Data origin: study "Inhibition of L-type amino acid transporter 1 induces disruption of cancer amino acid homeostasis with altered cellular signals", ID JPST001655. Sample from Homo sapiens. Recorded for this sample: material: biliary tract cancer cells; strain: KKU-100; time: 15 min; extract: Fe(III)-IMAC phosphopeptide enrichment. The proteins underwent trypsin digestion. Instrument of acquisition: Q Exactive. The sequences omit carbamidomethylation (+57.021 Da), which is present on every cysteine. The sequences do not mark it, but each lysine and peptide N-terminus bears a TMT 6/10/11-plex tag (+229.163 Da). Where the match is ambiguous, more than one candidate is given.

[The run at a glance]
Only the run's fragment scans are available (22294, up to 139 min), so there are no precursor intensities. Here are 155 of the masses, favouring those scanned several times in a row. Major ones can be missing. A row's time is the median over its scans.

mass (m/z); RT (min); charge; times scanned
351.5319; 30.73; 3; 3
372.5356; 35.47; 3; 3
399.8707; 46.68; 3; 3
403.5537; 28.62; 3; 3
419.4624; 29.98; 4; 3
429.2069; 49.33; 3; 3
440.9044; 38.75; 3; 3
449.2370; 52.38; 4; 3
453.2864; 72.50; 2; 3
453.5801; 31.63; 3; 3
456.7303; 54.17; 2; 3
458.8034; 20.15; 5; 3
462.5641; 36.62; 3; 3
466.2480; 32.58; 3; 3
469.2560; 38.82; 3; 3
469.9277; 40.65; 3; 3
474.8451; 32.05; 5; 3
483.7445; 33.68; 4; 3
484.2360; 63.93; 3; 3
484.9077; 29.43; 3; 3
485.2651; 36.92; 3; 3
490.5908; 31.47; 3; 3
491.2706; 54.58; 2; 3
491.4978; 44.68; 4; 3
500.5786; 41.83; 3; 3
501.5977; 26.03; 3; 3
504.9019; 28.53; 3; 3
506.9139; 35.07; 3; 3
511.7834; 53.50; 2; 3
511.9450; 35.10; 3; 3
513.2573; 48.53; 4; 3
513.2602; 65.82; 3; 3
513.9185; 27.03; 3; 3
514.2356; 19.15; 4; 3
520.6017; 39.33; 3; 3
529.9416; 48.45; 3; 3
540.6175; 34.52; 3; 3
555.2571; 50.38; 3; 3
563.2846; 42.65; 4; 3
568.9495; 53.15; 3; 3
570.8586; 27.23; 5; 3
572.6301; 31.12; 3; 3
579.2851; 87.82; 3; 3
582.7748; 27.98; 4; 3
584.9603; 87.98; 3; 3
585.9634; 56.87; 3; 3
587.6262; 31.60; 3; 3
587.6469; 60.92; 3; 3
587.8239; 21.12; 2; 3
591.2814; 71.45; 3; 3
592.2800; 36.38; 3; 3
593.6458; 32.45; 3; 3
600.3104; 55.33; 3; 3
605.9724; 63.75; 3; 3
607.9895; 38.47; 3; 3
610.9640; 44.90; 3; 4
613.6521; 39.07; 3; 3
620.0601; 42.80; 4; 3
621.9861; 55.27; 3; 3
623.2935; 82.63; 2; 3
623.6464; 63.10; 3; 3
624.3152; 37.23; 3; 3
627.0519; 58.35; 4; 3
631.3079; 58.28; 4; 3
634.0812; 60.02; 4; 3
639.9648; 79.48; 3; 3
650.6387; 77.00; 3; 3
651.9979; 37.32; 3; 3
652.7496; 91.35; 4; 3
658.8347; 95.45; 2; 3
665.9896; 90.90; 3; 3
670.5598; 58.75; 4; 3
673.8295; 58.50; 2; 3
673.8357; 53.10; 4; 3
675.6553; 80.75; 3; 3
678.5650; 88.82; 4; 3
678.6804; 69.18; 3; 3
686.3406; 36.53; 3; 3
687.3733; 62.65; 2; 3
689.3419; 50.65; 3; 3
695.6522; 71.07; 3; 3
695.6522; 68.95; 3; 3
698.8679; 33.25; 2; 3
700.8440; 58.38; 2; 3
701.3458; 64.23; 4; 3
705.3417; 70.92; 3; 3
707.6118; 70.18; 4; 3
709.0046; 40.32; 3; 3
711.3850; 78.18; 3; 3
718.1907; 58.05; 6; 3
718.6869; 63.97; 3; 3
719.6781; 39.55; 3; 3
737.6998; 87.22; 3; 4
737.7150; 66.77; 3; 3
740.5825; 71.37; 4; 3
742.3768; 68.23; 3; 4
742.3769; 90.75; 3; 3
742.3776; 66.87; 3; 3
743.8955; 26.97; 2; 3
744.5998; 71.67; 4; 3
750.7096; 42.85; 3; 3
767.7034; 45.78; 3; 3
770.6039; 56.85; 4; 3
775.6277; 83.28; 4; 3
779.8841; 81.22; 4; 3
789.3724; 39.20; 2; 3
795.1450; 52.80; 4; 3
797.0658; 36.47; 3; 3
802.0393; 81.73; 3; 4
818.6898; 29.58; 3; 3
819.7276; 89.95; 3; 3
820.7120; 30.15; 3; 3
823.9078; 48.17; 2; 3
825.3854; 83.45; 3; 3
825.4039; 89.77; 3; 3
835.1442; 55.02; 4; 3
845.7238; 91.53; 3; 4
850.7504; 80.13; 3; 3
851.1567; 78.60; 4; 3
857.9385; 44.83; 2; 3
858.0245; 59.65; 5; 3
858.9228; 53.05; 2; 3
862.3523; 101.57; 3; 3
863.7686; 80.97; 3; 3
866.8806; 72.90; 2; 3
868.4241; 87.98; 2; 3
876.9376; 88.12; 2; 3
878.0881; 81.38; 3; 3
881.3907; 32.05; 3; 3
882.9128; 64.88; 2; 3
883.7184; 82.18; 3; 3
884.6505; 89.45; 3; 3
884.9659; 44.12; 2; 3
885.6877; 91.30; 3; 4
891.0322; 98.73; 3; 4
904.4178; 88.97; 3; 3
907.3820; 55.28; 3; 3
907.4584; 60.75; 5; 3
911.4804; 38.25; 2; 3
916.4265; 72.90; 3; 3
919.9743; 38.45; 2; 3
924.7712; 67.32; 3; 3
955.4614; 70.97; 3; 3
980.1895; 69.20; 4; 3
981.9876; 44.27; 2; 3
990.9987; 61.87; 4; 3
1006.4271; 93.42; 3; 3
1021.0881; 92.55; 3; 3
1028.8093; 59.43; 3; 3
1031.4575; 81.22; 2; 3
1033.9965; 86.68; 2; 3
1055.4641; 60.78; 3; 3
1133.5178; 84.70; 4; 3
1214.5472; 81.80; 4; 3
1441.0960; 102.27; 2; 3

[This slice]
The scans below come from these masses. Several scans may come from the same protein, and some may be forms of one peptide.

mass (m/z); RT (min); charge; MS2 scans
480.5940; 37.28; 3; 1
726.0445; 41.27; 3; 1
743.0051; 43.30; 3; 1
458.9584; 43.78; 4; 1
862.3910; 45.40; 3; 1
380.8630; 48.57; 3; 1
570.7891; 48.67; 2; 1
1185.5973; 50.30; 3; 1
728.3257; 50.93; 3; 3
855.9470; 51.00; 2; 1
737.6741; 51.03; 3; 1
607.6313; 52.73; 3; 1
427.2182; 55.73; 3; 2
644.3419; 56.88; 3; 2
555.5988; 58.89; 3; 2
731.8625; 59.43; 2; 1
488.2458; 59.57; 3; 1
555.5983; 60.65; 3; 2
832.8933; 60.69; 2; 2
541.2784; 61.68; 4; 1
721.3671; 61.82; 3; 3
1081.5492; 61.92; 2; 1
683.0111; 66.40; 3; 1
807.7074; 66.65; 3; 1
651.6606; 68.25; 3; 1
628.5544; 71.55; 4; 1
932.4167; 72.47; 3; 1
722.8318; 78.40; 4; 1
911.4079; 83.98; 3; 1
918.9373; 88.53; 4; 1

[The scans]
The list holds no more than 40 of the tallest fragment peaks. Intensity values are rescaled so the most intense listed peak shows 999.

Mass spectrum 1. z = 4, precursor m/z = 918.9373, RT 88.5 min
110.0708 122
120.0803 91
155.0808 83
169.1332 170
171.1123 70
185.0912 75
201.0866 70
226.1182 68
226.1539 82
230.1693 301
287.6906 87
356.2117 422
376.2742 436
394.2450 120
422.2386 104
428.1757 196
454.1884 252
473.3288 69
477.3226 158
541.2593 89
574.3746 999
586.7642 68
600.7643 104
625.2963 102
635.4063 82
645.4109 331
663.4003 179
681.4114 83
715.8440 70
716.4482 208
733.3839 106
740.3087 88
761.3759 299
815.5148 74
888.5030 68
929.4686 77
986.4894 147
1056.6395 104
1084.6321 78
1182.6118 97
Putative IDs: {"GS[+79.9663]PPLPAGPVPS[+79.9663]QDITLS[+79.9663]SEEEAEVAAPTK": 0.20, "GS[+79.9663]PPLPAGPVPS[+79.9663]QDITLSS[+79.9663]EEEAEVAAPTK": 0.20, "GS[+79.9663]PPLPAGPVPSQDITLS[+79.9663]S[+79.9663]EEEAEVAAPTK": 0.15, "GS[+79.9663]PPLPAGPVPS[+79.9663]QDIT[+79.9663]LSSEEEAEVAAPTK": 0.15}
These differ only in where the modification sits.
Peak assignments (top candidate):
574.3746	y3
376.2742	y1
356.2117	b2-H3PO4
645.4109	y4
230.1693	cleaved tag
761.3759	b5
454.1884	b2
716.4482	y5
663.4003	b5-H3PO4
477.3226	y2
986.4894	b8
733.3839	a5
422.2386	int. PAGPV
1182.6118	b10
287.6906	y3^2+
155.0808	int. GP
1084.6321	b10-H3PO4
929.4686	b7
815.5148	y6
171.1123	int. VA
201.0866	int. EA
226.1182	int. PAG
888.5030	b8-H3PO4

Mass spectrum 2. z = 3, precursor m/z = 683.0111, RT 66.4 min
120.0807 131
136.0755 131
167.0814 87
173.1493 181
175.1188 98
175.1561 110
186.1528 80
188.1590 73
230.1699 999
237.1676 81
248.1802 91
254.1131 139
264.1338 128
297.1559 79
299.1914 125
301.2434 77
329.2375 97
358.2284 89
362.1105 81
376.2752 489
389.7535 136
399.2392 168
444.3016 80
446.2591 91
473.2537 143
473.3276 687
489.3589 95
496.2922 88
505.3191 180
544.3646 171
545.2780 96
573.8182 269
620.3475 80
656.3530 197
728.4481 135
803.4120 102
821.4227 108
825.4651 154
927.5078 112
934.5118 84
Putative IDs: {"S[+79.9663]FLEDTTPARDEK": 0.85}
Peak assignments:
230.1699	cleaved tag
376.2752	y1
573.8182	y8^2+
505.3191	y2
120.0807	imm. F
927.5078	y6-NH3
803.4120	b5-H3PO4
446.2591	b2-H3PO4
620.3475	y3

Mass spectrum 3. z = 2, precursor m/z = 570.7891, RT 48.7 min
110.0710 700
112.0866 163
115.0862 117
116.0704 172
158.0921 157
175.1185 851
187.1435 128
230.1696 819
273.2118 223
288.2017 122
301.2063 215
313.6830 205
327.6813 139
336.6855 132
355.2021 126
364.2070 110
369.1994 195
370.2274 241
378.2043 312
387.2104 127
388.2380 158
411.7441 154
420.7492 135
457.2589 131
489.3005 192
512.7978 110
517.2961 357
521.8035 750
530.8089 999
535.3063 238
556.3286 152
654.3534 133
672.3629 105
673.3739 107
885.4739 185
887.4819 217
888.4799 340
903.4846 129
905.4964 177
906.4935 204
Putative IDs: {"ASFHT[+79.9663]IR": 0.50, "AS[+79.9663]FHTIR": 0.40}
These differ only in where the modification sits.
Peak assignments (top candidate):
175.1185	y1
230.1696	cleaved tag
521.8035	prec-H3PO4^2+
110.0710	imm. H
517.2961	b3-H2O
378.2043	b5-H3PO4^2+
370.2274	b2-H2O
535.3063	b3
273.2118	a1
301.2063	b1
112.0866	imm. R-NH3
388.2380	b2
158.0921	y1-NH3
327.6813	b4-H2O^2+
654.3534	b4-H2O
336.6855	b4^2+
288.2017	y2
672.3629	b4

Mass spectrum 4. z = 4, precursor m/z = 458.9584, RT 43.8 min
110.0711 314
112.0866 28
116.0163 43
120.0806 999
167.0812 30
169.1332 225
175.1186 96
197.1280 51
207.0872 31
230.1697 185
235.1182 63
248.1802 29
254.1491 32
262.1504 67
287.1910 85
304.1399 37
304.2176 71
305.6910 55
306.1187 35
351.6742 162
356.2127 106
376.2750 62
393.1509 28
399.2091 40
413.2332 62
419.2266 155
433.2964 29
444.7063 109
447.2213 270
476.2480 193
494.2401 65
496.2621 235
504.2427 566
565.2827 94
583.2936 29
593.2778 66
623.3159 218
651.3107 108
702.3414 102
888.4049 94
Putative IDs: {"GCGFPVGEHS[+79.9663]PHSR": 0.99}
Peak assignments:
120.0806	imm. F
504.2427	b3
110.0711	imm. H
447.2213	b2
496.2621	y4
169.1332	int. PV-CO
623.3159	a4
476.2480	a3
230.1697	cleaved tag
351.6742	y6-H3PO4^2+
419.2266	a2
444.7063	y8-H3PO4^2+
651.3107	b4
702.3414	y6-H3PO4
175.1186	y1
565.2827	y5-H3PO4
888.4049	y8-H3PO4
287.1910	b1
262.1504	y2
494.2401	y9-H3PO4^2+
235.1182	int. PH
197.1280	int. PV
399.2091	y3
254.1491	int. PVG
112.0866	imm. R-NH3

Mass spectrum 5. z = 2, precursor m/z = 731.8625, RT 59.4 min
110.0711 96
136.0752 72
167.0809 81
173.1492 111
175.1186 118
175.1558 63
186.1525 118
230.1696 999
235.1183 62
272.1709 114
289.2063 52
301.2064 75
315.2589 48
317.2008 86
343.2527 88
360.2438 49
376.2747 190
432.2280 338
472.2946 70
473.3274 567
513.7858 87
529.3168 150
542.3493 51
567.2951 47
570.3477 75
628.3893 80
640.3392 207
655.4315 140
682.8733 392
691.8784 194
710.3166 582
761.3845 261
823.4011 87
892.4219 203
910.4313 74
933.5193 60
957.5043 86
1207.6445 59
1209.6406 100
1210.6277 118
Putative IDs: {"SDYDLS[+79.9663]PK": 0.99}
Peak assignments:
230.1696	cleaved tag
710.3166	b4
473.3274	y2
682.8733	prec-H3PO4^2+
432.2280	b2
892.4219	b6-H3PO4
376.2747	y1
655.4315	y4-H3PO4
823.4011	b5
317.2008	b1
136.0752	imm. Y
933.5193	y6-H3PO4
289.2063	a1
542.3493	y3-H3PO4
567.2951	a3

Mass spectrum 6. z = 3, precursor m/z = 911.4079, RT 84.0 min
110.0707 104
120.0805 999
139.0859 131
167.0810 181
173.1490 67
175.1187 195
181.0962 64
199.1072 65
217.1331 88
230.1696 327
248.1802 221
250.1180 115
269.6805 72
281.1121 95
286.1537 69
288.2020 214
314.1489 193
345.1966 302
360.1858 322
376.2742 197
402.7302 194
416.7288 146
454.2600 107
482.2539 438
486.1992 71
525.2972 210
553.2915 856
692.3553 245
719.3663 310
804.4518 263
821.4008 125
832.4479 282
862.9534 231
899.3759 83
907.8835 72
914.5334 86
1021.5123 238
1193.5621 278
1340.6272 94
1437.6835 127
Putative IDs: {"DHAPS[+79.9663]IPTS[+79.9663]PFGDSLESSTELR": 0.90, "DHAPS[+79.9663]IPT[+79.9663]SPFGDSLESSTELR": 0.10}
These differ only in where the modification sits.
Peak assignments (top candidate):
120.0805	imm. F
553.2915	b3
482.2539	b2
230.1696	cleaved tag
360.1858	b5-H3PO4^2+
719.3663	b5-H3PO4
345.1966	b1
832.4479	b6-H3PO4
1193.5621	y11
692.3553	y6
1021.5123	y9
288.2020	y2
525.2972	a3
175.1187	y1
416.7288	b6-H3PO4^2+
1437.6835	y13
821.4008	y7
454.2600	a2
110.0707	imm. H
1340.6272	y12
199.1072	int. PT
181.0962	int. PT-H2O

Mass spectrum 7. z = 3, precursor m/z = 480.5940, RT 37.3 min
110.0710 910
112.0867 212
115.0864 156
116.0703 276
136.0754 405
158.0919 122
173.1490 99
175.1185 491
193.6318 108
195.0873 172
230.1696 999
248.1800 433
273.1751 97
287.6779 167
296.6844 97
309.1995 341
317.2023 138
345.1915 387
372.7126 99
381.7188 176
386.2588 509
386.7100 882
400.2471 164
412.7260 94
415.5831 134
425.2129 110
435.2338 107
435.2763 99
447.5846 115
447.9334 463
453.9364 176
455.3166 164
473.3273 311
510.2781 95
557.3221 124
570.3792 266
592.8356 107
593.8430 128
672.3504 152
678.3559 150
Putative IDs: {"STRDT[+79.9663]PKP": 0.99}
Peak assignments:
230.1696	cleaved tag
386.7100	b5-H3PO4^2+
447.9334	prec-H3PO4^3+
345.1915	b4^2+
473.3273	y2
116.0703	y1
570.3792	y3
112.0867	imm. R-NH3
287.6779	b3^2+
455.3166	y2-H2O
672.3504	b4-NH3
317.2023	b1
557.3221	b3-NH3
435.2338	b6-H3PO4^2+

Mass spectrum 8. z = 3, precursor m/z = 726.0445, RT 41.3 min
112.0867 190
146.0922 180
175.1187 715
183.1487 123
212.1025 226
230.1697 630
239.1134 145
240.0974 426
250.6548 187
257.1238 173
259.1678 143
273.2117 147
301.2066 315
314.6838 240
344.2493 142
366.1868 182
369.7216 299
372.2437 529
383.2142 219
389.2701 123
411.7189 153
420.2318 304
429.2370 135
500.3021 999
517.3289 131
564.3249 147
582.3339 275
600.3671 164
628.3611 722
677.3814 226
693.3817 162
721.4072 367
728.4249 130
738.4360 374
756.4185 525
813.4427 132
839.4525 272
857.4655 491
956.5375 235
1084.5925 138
Putative IDs: {"AAQQQTVQQQPLAGS[+79.9663]RR": 0.99}
Peak assignments:
500.3021	b3
628.3611	b4
175.1187	y1
230.1697	cleaved tag
372.2437	b2
756.4185	b5
857.4655	b6
738.4360	y7-H3PO4
301.2066	b1
369.7216	y7-H3PO4^2+
839.4525	b6-H2O
956.5375	b7
112.0867	imm. R-NH3
257.1238	int. QQ
600.3671	a4
693.3817	prec-H3PO4^3+
273.2117	a1
344.2493	a2
1084.5925	b8
728.4249	a5

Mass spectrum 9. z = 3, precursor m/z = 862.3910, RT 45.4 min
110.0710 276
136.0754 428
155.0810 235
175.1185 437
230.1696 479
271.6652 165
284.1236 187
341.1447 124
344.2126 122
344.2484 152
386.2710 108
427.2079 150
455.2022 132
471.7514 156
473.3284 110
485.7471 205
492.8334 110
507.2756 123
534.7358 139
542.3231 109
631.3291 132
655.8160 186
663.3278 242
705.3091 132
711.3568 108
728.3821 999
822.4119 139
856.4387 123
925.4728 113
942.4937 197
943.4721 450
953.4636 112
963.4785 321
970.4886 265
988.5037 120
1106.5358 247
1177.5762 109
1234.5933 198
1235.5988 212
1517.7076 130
Putative IDs: {"RSS[+79.9663]AGGGGEPGEGAYSQPGYHVR": 0.70, "RS[+79.9663]SAGGGGEPGEGAYSQPGYHVR": 0.25}
These differ only in where the modification sits.
Peak assignments (top candidate):
728.3821	y6
230.1696	cleaved tag
943.4721	y8
175.1185	y1
136.0754	imm. Y
110.0710	imm. H
970.4886	b9-H3PO4
1106.5358	y9
155.0810	int. PG
1235.5988	y11 isotope
485.7471	b9-H3PO4^2+
1234.5933	y11
284.1236	int. GEP
655.8160	b13-H3PO4^2+
271.6652	b3-H3PO4^2+
534.7358	b9^2+
455.2022	int. PGYH
631.3291	y5
1517.7076	y14
341.1447	int. GGEP
856.4387	y7
1177.5762	y10
542.3231	b3-H3PO4
711.3568	y6-NH3
386.2710	b1

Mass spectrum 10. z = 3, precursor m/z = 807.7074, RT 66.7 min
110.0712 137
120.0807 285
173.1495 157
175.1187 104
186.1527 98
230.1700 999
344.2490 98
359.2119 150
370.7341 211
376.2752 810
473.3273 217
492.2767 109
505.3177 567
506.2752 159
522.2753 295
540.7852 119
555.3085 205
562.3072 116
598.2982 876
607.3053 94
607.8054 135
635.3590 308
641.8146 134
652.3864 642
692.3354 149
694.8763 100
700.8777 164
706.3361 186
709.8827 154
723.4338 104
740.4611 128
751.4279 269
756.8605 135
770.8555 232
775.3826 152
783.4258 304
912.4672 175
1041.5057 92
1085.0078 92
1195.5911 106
Putative IDs: {"REGPVGGES[+79.9663]DSEEMFEK": 0.95}
Peak assignments:
230.1700	cleaved tag
598.2982	b10-H3PO4^2+
376.2752	y1
652.3864	y3
505.3177	y2
635.3590	y3-NH3
783.4258	y4
120.0807	imm. F
751.4279	b5-NH3
770.8555	b13-H3PO4^2+
555.3085	b3-NH3
706.3361	b12-H3PO4^2+
912.4672	y5
506.2752	b8^2+
641.8146	b11-H3PO4^2+
540.7852	b9-H3PO4^2+
1195.5911	b10-H3PO4
1041.5057	y6

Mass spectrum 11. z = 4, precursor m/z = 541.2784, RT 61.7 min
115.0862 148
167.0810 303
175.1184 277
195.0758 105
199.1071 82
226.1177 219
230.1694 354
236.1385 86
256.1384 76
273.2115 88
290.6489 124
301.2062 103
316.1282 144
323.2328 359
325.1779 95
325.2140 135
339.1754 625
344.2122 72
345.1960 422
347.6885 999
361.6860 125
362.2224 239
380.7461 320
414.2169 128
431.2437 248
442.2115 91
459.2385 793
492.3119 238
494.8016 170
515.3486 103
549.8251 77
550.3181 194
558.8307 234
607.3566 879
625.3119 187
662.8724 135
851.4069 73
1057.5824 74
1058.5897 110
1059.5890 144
Putative IDs: {"DNPS[+79.9663]PEPQLDDIKR": 0.99}
Peak assignments:
607.3566	y8^2+
459.2385	b2
345.1960	b1
323.2328	y3^2+
230.1694	cleaved tag
380.7461	y4^2+
175.1184	y1
431.2437	a2
558.8307	y7^2+
226.1177	int. PQ
550.3181	y7-NH3^2+
625.3119	b4-H3PO4
494.8016	y6^2+
662.8724	y9-H2O^2+
515.3486	y2-NH3
442.2115	b2-NH3
549.8251	y7-H2O^2+
851.4069	b6-H3PO4

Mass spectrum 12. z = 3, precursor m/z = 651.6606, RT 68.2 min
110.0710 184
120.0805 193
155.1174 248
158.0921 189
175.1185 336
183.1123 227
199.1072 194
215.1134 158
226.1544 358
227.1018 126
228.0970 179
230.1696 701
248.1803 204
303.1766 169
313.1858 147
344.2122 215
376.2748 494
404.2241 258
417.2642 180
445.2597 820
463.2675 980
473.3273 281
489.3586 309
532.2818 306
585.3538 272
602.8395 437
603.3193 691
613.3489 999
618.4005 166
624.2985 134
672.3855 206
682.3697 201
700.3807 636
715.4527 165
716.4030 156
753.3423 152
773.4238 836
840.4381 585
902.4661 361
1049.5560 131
Putative IDs: {"NTPASAS[+79.9663]LEGLAQTAGR": 0.95}
Peak assignments:
613.3489	b4
773.4238	y8
445.2597	b2
230.1696	cleaved tag
603.3193	y6
700.3807	b5
840.4381	b7-H3PO4
902.4661	y9
175.1185	y1
532.2818	y5
585.3538	a4
404.2241	y4
344.2122	b1
672.3855	a5
682.3697	b5-H2O
199.1072	int. TP
158.0921	y1-NH3
417.2642	a2
303.1766	y3
215.1134	y2-NH3
716.4030	y7
313.1858	int. LAQ

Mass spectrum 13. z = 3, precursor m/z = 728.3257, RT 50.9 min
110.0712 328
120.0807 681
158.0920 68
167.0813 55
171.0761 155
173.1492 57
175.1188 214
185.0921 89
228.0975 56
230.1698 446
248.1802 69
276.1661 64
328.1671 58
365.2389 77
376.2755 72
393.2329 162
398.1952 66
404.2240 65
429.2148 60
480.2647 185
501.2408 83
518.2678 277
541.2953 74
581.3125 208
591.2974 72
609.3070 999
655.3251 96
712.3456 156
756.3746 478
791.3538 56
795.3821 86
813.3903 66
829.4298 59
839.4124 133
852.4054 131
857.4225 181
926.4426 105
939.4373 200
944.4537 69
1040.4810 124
Putative IDs: {"YSEFTSTTSGT[+79.9663]GHNQTR": 0.95}
Peak assignments:
609.3070	b3
120.0807	imm. F
756.3746	b4
230.1698	cleaved tag
110.0712	imm. H
518.2678	y4
175.1188	y1
581.3125	a3
939.4373	y9-H3PO4
480.2647	b2
857.4225	b5
393.2329	b1
712.3456	y6
839.4124	b5-H2O
852.4054	y8-H3PO4
1040.4810	y10-H3PO4
926.4426	b6-H2O
655.3251	y5
795.3821	y7-H3PO4
501.2408	y4-NH3
365.2389	a1
591.2974	b3-H2O
944.4537	b6
158.0920	y1-NH3
398.1952	y7-H3PO4^2+
404.2240	y3
276.1661	y2
829.4298	a5
328.1671	y5^2+

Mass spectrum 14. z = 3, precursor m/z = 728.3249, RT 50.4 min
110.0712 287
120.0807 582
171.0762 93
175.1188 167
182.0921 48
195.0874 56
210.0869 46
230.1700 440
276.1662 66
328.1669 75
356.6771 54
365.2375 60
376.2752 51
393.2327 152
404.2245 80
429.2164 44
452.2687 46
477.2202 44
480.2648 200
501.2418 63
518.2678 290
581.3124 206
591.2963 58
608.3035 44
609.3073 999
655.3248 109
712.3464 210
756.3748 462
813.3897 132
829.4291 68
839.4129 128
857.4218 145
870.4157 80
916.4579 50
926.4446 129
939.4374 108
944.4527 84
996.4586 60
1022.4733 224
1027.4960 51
Same precursor as scan 13. A modification may sit on another residue here, which would move the fragments between the two sites. The peaks in common include scan 13's b6, y1, y2, y3, y4, y5, y5^2+ and y6.
Putative IDs: {"YSEFTSTTS[+79.9663]GTGHNQTR": 0.80, "YSEFTSTT[+79.9663]SGTGHNQTR": 0.10, "YSEFTST[+79.9663]TSGTGHNQTR": 0.05}
These differ only in where the modification sits.
Peak assignments (top candidate):
609.3073	b3
120.0807	imm. F
756.3748	b4
230.1700	cleaved tag
518.2678	y4
110.0712	imm. H
712.3464	y6
581.3124	a3
480.2648	b2
175.1188	y1
393.2327	b1
857.4218	b5
813.3897	y7
926.4446	b6-H2O
839.4129	b5-H2O
655.3248	y5
939.4374	y9-H3PO4
944.4527	b6
870.4157	y8
404.2245	y3
328.1669	y5^2+
829.4291	a5
276.1662	y2
501.2418	y4-NH3
365.2375	a1
591.2963	b3-H2O
195.0874	int. GH
356.6771	y6^2+
1027.4960	b7-H2O
916.4579	a6
452.2687	a2

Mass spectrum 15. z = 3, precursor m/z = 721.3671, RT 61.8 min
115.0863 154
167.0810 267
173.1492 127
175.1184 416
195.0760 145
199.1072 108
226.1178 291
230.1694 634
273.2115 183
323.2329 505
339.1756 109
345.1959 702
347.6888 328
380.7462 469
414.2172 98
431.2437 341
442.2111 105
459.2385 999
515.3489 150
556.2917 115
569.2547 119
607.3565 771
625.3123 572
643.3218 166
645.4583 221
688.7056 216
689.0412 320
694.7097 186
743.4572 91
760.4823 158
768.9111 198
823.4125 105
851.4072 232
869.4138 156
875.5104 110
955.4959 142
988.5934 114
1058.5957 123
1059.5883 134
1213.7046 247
The same neutral mass as scan 11, in a different charge state and at about the same time. Shared peaks include scan 11's b1, b2, y1, y3^2+, y4^2+ and y8^2+.
Putative IDs: {"DNPS[+79.9663]PEPQLDDIKR": 0.99}
Peak assignments:
459.2385	b2
607.3565	y8^2+
345.1959	b1
230.1694	cleaved tag
625.3123	b4-H3PO4
323.2329	y3^2+
380.7462	y4^2+
175.1184	y1
431.2437	a2
689.0412	prec-H3PO4^3+ isotope
226.1178	int. PQ
1213.7046	y8
851.4072	b6-H3PO4
645.4583	y3
688.7056	prec-H3PO4^3+
760.4823	y4
515.3489	y2-NH3
569.2547	int. PQLDD
556.2917	b3
988.5934	y6
875.5104	y5
442.2111	b2-NH3
743.4572	y4-NH3

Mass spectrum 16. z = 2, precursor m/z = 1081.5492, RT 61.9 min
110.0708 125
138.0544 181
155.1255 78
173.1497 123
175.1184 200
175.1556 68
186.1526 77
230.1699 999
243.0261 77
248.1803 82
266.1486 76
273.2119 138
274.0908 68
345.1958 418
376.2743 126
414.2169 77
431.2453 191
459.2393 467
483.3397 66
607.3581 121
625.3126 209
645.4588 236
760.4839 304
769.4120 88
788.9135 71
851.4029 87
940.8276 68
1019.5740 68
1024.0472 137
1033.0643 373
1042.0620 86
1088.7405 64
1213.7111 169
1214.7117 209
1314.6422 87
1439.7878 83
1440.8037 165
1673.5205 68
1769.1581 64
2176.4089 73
The same neutral mass as scan 11, in a different charge state and at about the same time. Recurring here: scan 11's b1, b2, y1 and y8^2+.
Putative IDs: {"DNPS[+79.9663]PEPQLDDIKR": 0.99}
Peak assignments:
230.1699	cleaved tag
459.2393	b2
345.1958	b1
760.4839	y4
645.4588	y3
1214.7117	y8 isotope
625.3126	b4-H3PO4
175.1184	y1
431.2453	a2
1213.7111	y8
607.3581	y8^2+
851.4029	b6-H3PO4
1439.7878	y10

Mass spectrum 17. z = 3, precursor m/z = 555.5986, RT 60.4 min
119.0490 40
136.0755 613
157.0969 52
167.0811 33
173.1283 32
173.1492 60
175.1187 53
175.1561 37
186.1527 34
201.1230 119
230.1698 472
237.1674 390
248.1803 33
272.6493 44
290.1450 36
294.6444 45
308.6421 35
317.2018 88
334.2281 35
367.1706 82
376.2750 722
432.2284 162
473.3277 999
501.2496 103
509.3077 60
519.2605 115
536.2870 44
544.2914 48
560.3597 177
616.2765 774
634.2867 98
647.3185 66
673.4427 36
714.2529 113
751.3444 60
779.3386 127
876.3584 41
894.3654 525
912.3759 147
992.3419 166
Relative to scan 5, this peptide measures about 202.06 Da heavier. Shared peaks include scan 5's b1, b2, y1 and y2.
Putative IDs: {"SDS[+79.9663]DYDLSPK": 0.99}
Peak assignments:
473.3277	y2
616.2765	b4-H3PO4
376.2750	y1
136.0755	imm. Y
894.3654	b6-H3PO4
230.1698	cleaved tag
237.1674	y2^2+
560.3597	y3
992.3419	b6
432.2284	b2
779.3386	b5-H3PO4
201.1230	int. LS
714.2529	b4
501.2496	b3-H3PO4
317.2018	b1
673.4427	y4
173.1283	int. LS-CO

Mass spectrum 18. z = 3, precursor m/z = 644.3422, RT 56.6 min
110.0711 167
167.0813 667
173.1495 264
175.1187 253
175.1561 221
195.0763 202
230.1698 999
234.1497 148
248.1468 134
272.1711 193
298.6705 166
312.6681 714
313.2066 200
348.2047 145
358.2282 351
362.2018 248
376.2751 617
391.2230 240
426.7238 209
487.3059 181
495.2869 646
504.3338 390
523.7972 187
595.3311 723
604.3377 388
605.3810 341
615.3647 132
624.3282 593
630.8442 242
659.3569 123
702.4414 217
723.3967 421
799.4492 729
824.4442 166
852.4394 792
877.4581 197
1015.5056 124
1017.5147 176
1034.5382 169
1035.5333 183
Putative IDs: {"QHEVEIPS[+79.9663]PTQK": 0.99}
Peak assignments:
230.1698	cleaved tag
852.4394	b5
312.6681	b3^2+
495.2869	b2
376.2751	y1
624.3282	b3
723.3967	b4
504.3338	y2
358.2282	b1
605.3810	y3
362.2018	b4^2+
426.7238	b5^2+
487.3059	y2-NH3
110.0711	imm. H
824.4442	a5
248.1468	b2^2+

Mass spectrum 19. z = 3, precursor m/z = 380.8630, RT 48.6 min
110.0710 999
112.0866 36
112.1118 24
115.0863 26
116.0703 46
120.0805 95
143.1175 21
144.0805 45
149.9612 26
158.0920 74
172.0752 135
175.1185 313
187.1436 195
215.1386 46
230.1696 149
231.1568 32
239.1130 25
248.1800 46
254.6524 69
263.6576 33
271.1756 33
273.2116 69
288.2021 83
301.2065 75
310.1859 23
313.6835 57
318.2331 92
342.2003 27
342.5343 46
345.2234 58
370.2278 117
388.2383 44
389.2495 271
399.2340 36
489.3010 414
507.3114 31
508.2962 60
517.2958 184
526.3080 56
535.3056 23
Putative IDs: {"AS[+79.9663]FHTIR": 0.95}
Peak assignments:
110.0710	imm. H
175.1185	y1
389.2495	y3
187.1436	int. TI-CO
517.2958	b3-H3PO4
230.1696	cleaved tag
370.2278	b2-H3PO4
120.0805	imm. F
288.2021	y2
301.2065	b1
158.0920	y1-NH3
254.6524	y4-H2O^2+
273.2116	a1
508.2962	y4-H2O
526.3080	y4
215.1386	int. TI
112.0866	imm. R-NH3
263.6576	y4^2+
271.1756	y2-NH3
239.1130	int. HT

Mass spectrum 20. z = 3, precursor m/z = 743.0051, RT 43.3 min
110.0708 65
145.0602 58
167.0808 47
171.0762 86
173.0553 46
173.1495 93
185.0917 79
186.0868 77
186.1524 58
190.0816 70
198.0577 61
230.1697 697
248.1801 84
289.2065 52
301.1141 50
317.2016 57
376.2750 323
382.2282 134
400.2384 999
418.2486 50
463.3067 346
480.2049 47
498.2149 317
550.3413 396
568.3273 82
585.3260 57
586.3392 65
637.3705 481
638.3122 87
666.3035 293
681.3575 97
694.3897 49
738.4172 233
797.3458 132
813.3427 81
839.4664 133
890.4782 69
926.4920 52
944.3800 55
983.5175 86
Putative IDs: {"ST[+79.9663]PAMM[+15.9949]N[+0.9840]GQGSTTSSSK": 0.75, "ST[+79.9663]PAMM[+15.9949]NGQGSTTSSSK at M+1": 0.05}
Either deamidation, or the instrument picked a heavier isotope.
Peak assignments (top candidate):
400.2384	b2-H3PO4
230.1697	cleaved tag
637.3705	y4
550.3413	y3
463.3067	y2
376.2750	y1
498.2149	b2
666.3035	b4
738.4172	y5
839.4664	y6
797.3458	b5
638.3122	a4
983.5175	y8
568.3273	b4-H3PO4
186.0868	int. GQ
145.0602	int. GS
317.2016	b1
944.3800	b6
926.4920	y7
289.2065	a1
301.1141	int. N[+0.9840]GQ
480.2049	b2-H2O
173.0553	int. N[+0.9840]G

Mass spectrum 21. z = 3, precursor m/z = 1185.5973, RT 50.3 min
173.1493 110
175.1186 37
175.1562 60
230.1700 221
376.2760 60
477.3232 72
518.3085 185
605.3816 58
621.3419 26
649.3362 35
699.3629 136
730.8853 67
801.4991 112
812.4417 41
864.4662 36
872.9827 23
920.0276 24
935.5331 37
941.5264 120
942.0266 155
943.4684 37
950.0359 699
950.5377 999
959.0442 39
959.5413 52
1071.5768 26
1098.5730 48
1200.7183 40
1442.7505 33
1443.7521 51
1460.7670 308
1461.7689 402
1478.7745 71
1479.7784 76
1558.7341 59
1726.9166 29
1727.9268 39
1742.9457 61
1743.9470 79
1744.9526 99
Putative IDs: no peptide assigned

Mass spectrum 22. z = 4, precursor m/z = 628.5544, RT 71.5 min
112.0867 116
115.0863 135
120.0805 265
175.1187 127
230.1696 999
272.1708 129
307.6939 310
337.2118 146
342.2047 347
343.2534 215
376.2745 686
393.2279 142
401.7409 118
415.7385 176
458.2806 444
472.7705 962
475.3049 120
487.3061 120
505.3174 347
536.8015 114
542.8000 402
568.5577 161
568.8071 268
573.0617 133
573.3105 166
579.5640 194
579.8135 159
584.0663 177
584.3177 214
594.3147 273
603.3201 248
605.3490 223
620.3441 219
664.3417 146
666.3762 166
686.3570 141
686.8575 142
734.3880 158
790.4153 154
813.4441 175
Relative to scan 2, the neutral mass is about 464.18 Da heavier. Recurring here: that scan's y1, y2 and y3.
Putative IDs: {"LDRS[+79.9663]FLEDTT[+79.9663]PARDEK": 0.80, "LDRS[+79.9663]FLEDT[+79.9663]TPARDEK": 0.15}
These differ only in where the modification sits.
Peak assignments (top candidate):
230.1696	cleaved tag
472.7705	y6^2+
376.2745	y1
458.2806	b2
342.2047	b4-H3PO4^2+
505.3174	y2
307.6939	b3^2+
594.3147	b8-H3PO4^2+
120.0805	imm. F
603.3201	y3-NH3
620.3441	y3
343.2534	b1
415.7385	b5-H3PO4^2+
487.3061	y2-H2O
112.0867	imm. R-NH3
536.8015	b7-H3PO4^2+

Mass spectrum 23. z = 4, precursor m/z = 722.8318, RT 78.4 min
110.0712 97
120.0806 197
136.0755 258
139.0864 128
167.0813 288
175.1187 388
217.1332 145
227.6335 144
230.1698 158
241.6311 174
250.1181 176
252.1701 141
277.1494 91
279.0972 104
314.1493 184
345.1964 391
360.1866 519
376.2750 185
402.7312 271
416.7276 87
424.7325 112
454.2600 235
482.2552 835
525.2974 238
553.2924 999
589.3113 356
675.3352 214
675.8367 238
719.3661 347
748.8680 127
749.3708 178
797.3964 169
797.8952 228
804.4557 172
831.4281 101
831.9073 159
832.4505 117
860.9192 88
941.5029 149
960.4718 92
Compared with scan 6, this peptide measures about 156.10 Da heavier. Recurring here: that scan's b1, b2, b3 and y1.
Putative IDs: {"DHAPS[+79.9663]IPTS[+79.9663]PFGDSLESSTELRR": 0.95}
Peak assignments:
553.2924	b3
482.2552	b2
360.1866	b5-H3PO4^2+
345.1964	b1
175.1187	y1
589.3113	y10^2+
719.3661	b5-H3PO4
675.8367	y12^2+ isotope
525.2974	a3
454.2600	a2
797.8952	y14^2+ isotope
675.3352	y12^2+
120.0806	imm. F
749.3708	y13^2+ isotope
241.6311	b2^2+
797.3964	y14^2+
831.9073	y15-H3PO4^2+
230.1698	cleaved tag
748.8680	y13^2+
832.4505	b6-H3PO4
424.7325	y7^2+
831.4281	y7-NH3
110.0712	imm. H
960.4718	y8-NH3
277.1494	b3^2+
416.7276	b6-H3PO4^2+

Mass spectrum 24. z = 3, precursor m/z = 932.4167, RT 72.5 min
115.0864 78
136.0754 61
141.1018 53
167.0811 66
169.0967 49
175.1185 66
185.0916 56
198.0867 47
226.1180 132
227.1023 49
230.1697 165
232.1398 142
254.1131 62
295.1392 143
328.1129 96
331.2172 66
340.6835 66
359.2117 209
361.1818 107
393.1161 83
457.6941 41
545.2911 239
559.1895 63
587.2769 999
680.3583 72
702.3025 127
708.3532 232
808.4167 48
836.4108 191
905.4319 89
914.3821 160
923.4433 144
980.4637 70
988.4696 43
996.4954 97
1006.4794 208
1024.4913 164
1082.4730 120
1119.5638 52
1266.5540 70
Putative IDs: {"EWYQSTIPQS[+79.9663]PSPAPDDPEEGR": 0.90, "EWYQSTIPQSPS[+79.9663]PAPDDPEEGR": 0.05}
These differ only in where the modification sits.
Peak assignments (top candidate):
587.2769	y5
545.2911	b2
708.3532	b3
359.2117	b1
1006.4794	b6-H2O
836.4108	b4
230.1697	cleaved tag
1024.4913	b6
914.3821	y8
923.4433	b5
232.1398	y2
226.1180	int. PQ
702.3025	y6
1082.4730	y10
361.1818	y3
996.4954	a6
328.1129	int. PDD
905.4319	b5-H2O
393.1161	int. PQS[+79.9663]
680.3583	a3
1266.5540	y12
167.0811	int. PS-H2O
331.2172	a1
175.1185	y1
136.0754	imm. Y
185.0916	int. PS
141.1018	int. PA-CO
1119.5638	b7-H2O
227.1023	int. PE
169.0967	int. PA
808.4167	a4
457.6941	y8^2+

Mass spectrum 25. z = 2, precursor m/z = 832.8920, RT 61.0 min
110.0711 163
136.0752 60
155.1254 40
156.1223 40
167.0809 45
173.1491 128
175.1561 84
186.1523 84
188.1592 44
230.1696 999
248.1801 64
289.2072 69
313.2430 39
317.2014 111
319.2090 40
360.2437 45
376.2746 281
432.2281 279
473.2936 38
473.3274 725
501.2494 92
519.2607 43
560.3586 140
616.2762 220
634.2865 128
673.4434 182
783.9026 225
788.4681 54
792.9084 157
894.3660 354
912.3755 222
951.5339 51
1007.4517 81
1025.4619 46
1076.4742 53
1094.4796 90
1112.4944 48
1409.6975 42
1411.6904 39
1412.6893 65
Same neutral mass as scan 17, at another charge. Shared peaks include scan 17's b1, b2, y1, y2, y3 and y4.
Putative IDs: {"SDS[+79.9663]DYDLSPK": 0.99}
Peak assignments:
230.1696	cleaved tag
473.3274	y2
894.3660	b6-H3PO4
376.2746	y1
432.2281	b2
783.9026	prec-H3PO4^2+
616.2762	b4-H3PO4
673.4434	y4
560.3586	y3
317.2014	b1
501.2494	b3-H3PO4
1094.4796	b8-H3PO4
1007.4517	b7-H3PO4
289.2072	a1
136.0752	imm. Y
788.4681	y5
951.5339	y6

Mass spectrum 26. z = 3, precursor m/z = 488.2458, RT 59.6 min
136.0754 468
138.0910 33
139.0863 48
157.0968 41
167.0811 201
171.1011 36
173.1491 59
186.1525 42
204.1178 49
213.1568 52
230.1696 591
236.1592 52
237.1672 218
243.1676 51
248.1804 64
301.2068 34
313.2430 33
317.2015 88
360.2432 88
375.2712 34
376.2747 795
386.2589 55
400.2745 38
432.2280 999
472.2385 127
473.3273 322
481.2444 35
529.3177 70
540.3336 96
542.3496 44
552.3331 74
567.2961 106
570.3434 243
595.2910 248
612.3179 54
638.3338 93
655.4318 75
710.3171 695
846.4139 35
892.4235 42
The same neutral mass as scan 5, at another charge and at about the same time. Recurring here: that scan's b1, b2, b4, y1 and y2.
Putative IDs: {"SDYDLS[+79.9663]PK": 0.99}
Peak assignments:
432.2280	b2
376.2747	y1
710.3171	b4
230.1696	cleaved tag
136.0754	imm. Y
473.3273	y2
595.2910	b3
237.1672	y2^2+
567.2961	a3
317.2015	b1
655.4318	y4-H3PO4
542.3496	y3-H3PO4
892.4235	b6-H3PO4

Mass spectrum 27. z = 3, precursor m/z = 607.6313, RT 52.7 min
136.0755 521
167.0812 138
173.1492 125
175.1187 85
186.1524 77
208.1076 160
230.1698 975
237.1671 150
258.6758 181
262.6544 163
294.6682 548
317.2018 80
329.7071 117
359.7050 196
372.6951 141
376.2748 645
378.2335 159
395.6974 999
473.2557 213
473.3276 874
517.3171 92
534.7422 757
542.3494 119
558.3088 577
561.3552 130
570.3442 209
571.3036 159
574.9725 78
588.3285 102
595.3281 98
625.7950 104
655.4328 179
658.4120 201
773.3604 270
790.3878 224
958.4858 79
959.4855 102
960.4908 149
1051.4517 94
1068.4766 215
Compared with scan 17, this peptide measures about 156.10 Da heavier. Shared peaks include scan 17's y1, y2 and y2^2+. Shifted by that mass: that scan's b2 to 588.3285 (b3 here).
Putative IDs: {"RSDSDYDLS[+79.9663]PK": 0.99}
Peak assignments:
395.6974	b5^2+
230.1698	cleaved tag
473.3276	y2
534.7422	b7^2+
376.2748	y1
294.6682	b3^2+
136.0755	imm. Y
773.3604	b5-NH3
790.3878	b5
1068.4766	b7
655.4328	y4-H3PO4
571.3036	b3-NH3
237.1671	y2^2+
542.3494	y3-H3PO4
625.7950	b9-H3PO4^2+
588.3285	b3
1051.4517	b7-NH3
574.9725	prec-H3PO4^3+

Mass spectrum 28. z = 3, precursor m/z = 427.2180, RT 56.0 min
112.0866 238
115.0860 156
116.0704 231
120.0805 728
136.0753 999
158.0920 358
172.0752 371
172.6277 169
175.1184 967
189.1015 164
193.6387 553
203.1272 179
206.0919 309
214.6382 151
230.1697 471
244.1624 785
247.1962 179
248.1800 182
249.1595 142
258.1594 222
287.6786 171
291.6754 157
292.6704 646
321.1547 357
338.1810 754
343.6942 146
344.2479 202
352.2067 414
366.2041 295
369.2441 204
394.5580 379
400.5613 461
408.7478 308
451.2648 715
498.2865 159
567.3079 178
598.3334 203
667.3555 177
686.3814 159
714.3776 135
Putative IDs: {"RES[+79.9663]FLYR": 0.98}
Peak assignments:
136.0753	imm. Y
175.1184	y1
338.1810	y2
120.0805	imm. F
451.2648	y3
292.6704	b3-H3PO4^2+
193.6387	b1^2+
230.1697	cleaved tag
394.5580	prec-H3PO4^3+
158.0920	y1-NH3
321.1547	y2-NH3
366.2041	b4-H3PO4^2+
112.0866	imm. R-NH3
258.1594	b2^2+
598.3334	y4
667.3555	y5-H3PO4
498.2865	b2-NH3

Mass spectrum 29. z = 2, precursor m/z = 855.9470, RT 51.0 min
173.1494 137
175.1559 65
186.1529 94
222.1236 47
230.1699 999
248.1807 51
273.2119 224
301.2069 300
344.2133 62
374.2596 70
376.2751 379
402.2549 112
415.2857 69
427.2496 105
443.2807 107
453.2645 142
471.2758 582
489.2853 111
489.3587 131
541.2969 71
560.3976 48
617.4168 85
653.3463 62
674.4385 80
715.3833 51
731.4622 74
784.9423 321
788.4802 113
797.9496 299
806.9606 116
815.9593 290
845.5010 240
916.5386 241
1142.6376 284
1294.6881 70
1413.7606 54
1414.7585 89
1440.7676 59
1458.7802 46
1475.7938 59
Putative IDs: {"ATS[+79.9663]PEAGGGGGALK": 0.99}
Peak assignments:
230.1699	cleaved tag
471.2758	b3-H3PO4
376.2751	y1
301.2069	b1
1142.6376	y11
916.5386	y9
845.5010	y8
273.2119	a1
489.3587	y2
806.9606	prec-H3PO4^2+
788.4802	y7
402.2549	b2
617.4168	y4
674.4385	y5
731.4622	y6
374.2596	a2
560.3976	y3

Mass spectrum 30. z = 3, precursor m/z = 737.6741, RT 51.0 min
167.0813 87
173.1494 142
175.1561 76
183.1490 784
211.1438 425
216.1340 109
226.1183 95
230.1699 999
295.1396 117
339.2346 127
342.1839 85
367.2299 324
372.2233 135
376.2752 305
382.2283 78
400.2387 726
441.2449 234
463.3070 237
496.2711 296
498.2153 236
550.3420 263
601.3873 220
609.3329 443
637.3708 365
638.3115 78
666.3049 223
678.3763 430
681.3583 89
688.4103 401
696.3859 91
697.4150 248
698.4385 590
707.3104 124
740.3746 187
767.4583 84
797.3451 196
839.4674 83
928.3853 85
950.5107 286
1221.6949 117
Putative IDs: {"ST[+79.9663]PAMMN[+0.9840]GQGSTTSSSK": 0.75, "ST[+79.9663]PAMMNGQGSTTSSSK at M+1": 0.05}
Either deamidation, or the instrument picked a heavier isotope.
Peak assignments (top candidate):
230.1699	cleaved tag
400.2387	b2-H3PO4
637.3708	y4
376.2752	y1
550.3420	y3
463.3070	y2
498.2153	b2
666.3049	b4
797.3451	b5
928.3853	b6
839.4674	y6
638.3115	a4

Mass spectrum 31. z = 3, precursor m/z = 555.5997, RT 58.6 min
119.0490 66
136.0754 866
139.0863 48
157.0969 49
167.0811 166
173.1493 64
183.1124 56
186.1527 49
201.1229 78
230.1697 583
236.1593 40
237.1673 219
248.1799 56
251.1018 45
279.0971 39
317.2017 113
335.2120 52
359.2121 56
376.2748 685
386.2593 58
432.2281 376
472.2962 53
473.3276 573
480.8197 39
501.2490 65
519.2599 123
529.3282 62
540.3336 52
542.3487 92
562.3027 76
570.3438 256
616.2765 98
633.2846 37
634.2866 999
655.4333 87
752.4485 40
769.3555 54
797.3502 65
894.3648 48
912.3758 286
The same precursor as scan 17, but 2 min earlier. A modification may sit on another residue here, which would move the fragments between the two sites. Shared peaks include scan 17's b1, b2, y1, y2 and y2^2+.
Putative IDs: {"SDSDYDLS[+79.9663]PK": 0.99}
Peak assignments:
634.2866	b4
136.0754	imm. Y
376.2748	y1
230.1697	cleaved tag
473.3276	y2
432.2281	b2
912.3758	b6
237.1673	y2^2+
519.2599	b3
317.2017	b1
616.2765	b4-H2O
542.3487	y3-H3PO4
655.4333	y4-H3PO4
797.3502	b5
501.2490	b3-H2O
769.3555	a5
894.3648	b6-H2O
251.1018	int. DY-CO
279.0971	int. DY

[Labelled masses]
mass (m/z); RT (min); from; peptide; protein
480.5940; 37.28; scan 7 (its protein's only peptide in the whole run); STRDT[+79.9663]PKP; ATXN10 (rests on one peptide)
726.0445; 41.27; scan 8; AAQQQTVQQQPLAGS[+79.9663]RR; MAP3K1
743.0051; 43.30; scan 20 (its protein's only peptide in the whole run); ST[+79.9663]PAMM[+15.9949]N[+0.9840]GQGSTTSSSK (uncertain); AEBP2 (rests on one peptide)
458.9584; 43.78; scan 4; GCGFPVGEHS[+79.9663]PHSR; MTCL1
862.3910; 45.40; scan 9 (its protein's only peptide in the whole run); RSS[+79.9663]AGGGGEPGEGAYSQPGYHVR (site uncertain); ANKRD26 (rests on one peptide)
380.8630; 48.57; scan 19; AS[+79.9663]FHTIR; EAF1
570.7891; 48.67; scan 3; ASFHT[+79.9663]IR (site uncertain); EAF1
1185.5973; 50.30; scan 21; unknown; -
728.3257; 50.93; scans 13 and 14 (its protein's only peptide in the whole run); YSEFTSTTSGT[+79.9663]GHNQTR; ADGRE5 (rests on one peptide)
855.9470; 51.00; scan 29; ATS[+79.9663]PEAGGGGGALK; MAP3K1
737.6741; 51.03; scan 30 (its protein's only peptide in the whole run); ST[+79.9663]PAMMN[+0.9840]GQGSTTSSSK (uncertain); AEBP2 (rests on one peptide)
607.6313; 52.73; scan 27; RSDSDYDLS[+79.9663]PK; PDE4D (or a close relative)
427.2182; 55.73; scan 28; RES[+79.9663]FLYR; PDE4D (or a close relative)
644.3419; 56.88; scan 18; QHEVEIPS[+79.9663]PTQK; PDE4D
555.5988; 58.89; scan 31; SDSDYDLS[+79.9663]PK; PDE4D (or a close relative)
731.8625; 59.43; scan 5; SDYDLS[+79.9663]PK; PDE4D (or a close relative)
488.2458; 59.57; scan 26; SDYDLS[+79.9663]PK; PDE4D (or a close relative)
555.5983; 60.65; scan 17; SDS[+79.9663]DYDLSPK; PDE4D (or a close relative)
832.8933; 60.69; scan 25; SDS[+79.9663]DYDLSPK; PDE4D (or a close relative)
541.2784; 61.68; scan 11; DNPS[+79.9663]PEPQLDDIKR; EAF1
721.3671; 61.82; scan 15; DNPS[+79.9663]PEPQLDDIKR; EAF1
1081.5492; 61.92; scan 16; DNPS[+79.9663]PEPQLDDIKR; EAF1
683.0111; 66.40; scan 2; S[+79.9663]FLEDTTPARDEK; RABL6
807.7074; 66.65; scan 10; REGPVGGES[+79.9663]DSEEMFEK; MTCL1
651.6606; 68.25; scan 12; NTPASAS[+79.9663]LEGLAQTAGR; TMEM237
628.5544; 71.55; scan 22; LDRS[+79.9663]FLEDTT[+79.9663]PARDEK (site uncertain); RABL6
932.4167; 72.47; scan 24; EWYQSTIPQS[+79.9663]PSPAPDDPEEGR (site uncertain); PDE4D
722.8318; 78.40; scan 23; DHAPS[+79.9663]IPTS[+79.9663]PFGDSLESSTELRR; MTCL1
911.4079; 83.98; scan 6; DHAPS[+79.9663]IPTS[+79.9663]PFGDSLESSTELR (site uncertain); MTCL1
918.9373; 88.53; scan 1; GS[+79.9663]PPLPAGPVPS[+79.9663]QDITLS[+79.9663]SEEEAEVAAPTK (only a guess); RABL6, if the peptide is right

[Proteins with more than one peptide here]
- Scans 2 and 22: 2 peptides of Rab-like protein 6 (RABL6, Q3YEC7). These scans cover residues 399-414 of its 729 residues. Scan 1 may belong here too.
- Scans 3, 11, 15, 16 and 19: 2 peptides of ELL-associated factor 1 (EAF1, Q96JC9). These scans cover residues 28-34 and 162-175 of its 268 residues.
- Scans 4, 6, 10 and 23: 4 peptides of Microtubule cross-linking factor 1 (MTCL1, Q9Y4B5). These scans cover residues 614-636, 768-784 and 1097-1110 of its 1905 residues.
- Scans 5, 17, 18, 24, 25, 26, 27, 28 and 31: 6 peptides of 3',5'-cyclic-AMP phosphodiesterase 4D (PDE4D, Q08499). These scans cover residues 188-204, 341-352 and 706-727 of its 809 residues. 4 of the peptides could also come from a close relative.
- Scans 8 and 29: 2 peptides of Mitogen-activated protein kinase kinase kinase 1 (MAP3K1, Q13233). These scans cover residues 19-32 and 517-533 of its 1512 residues.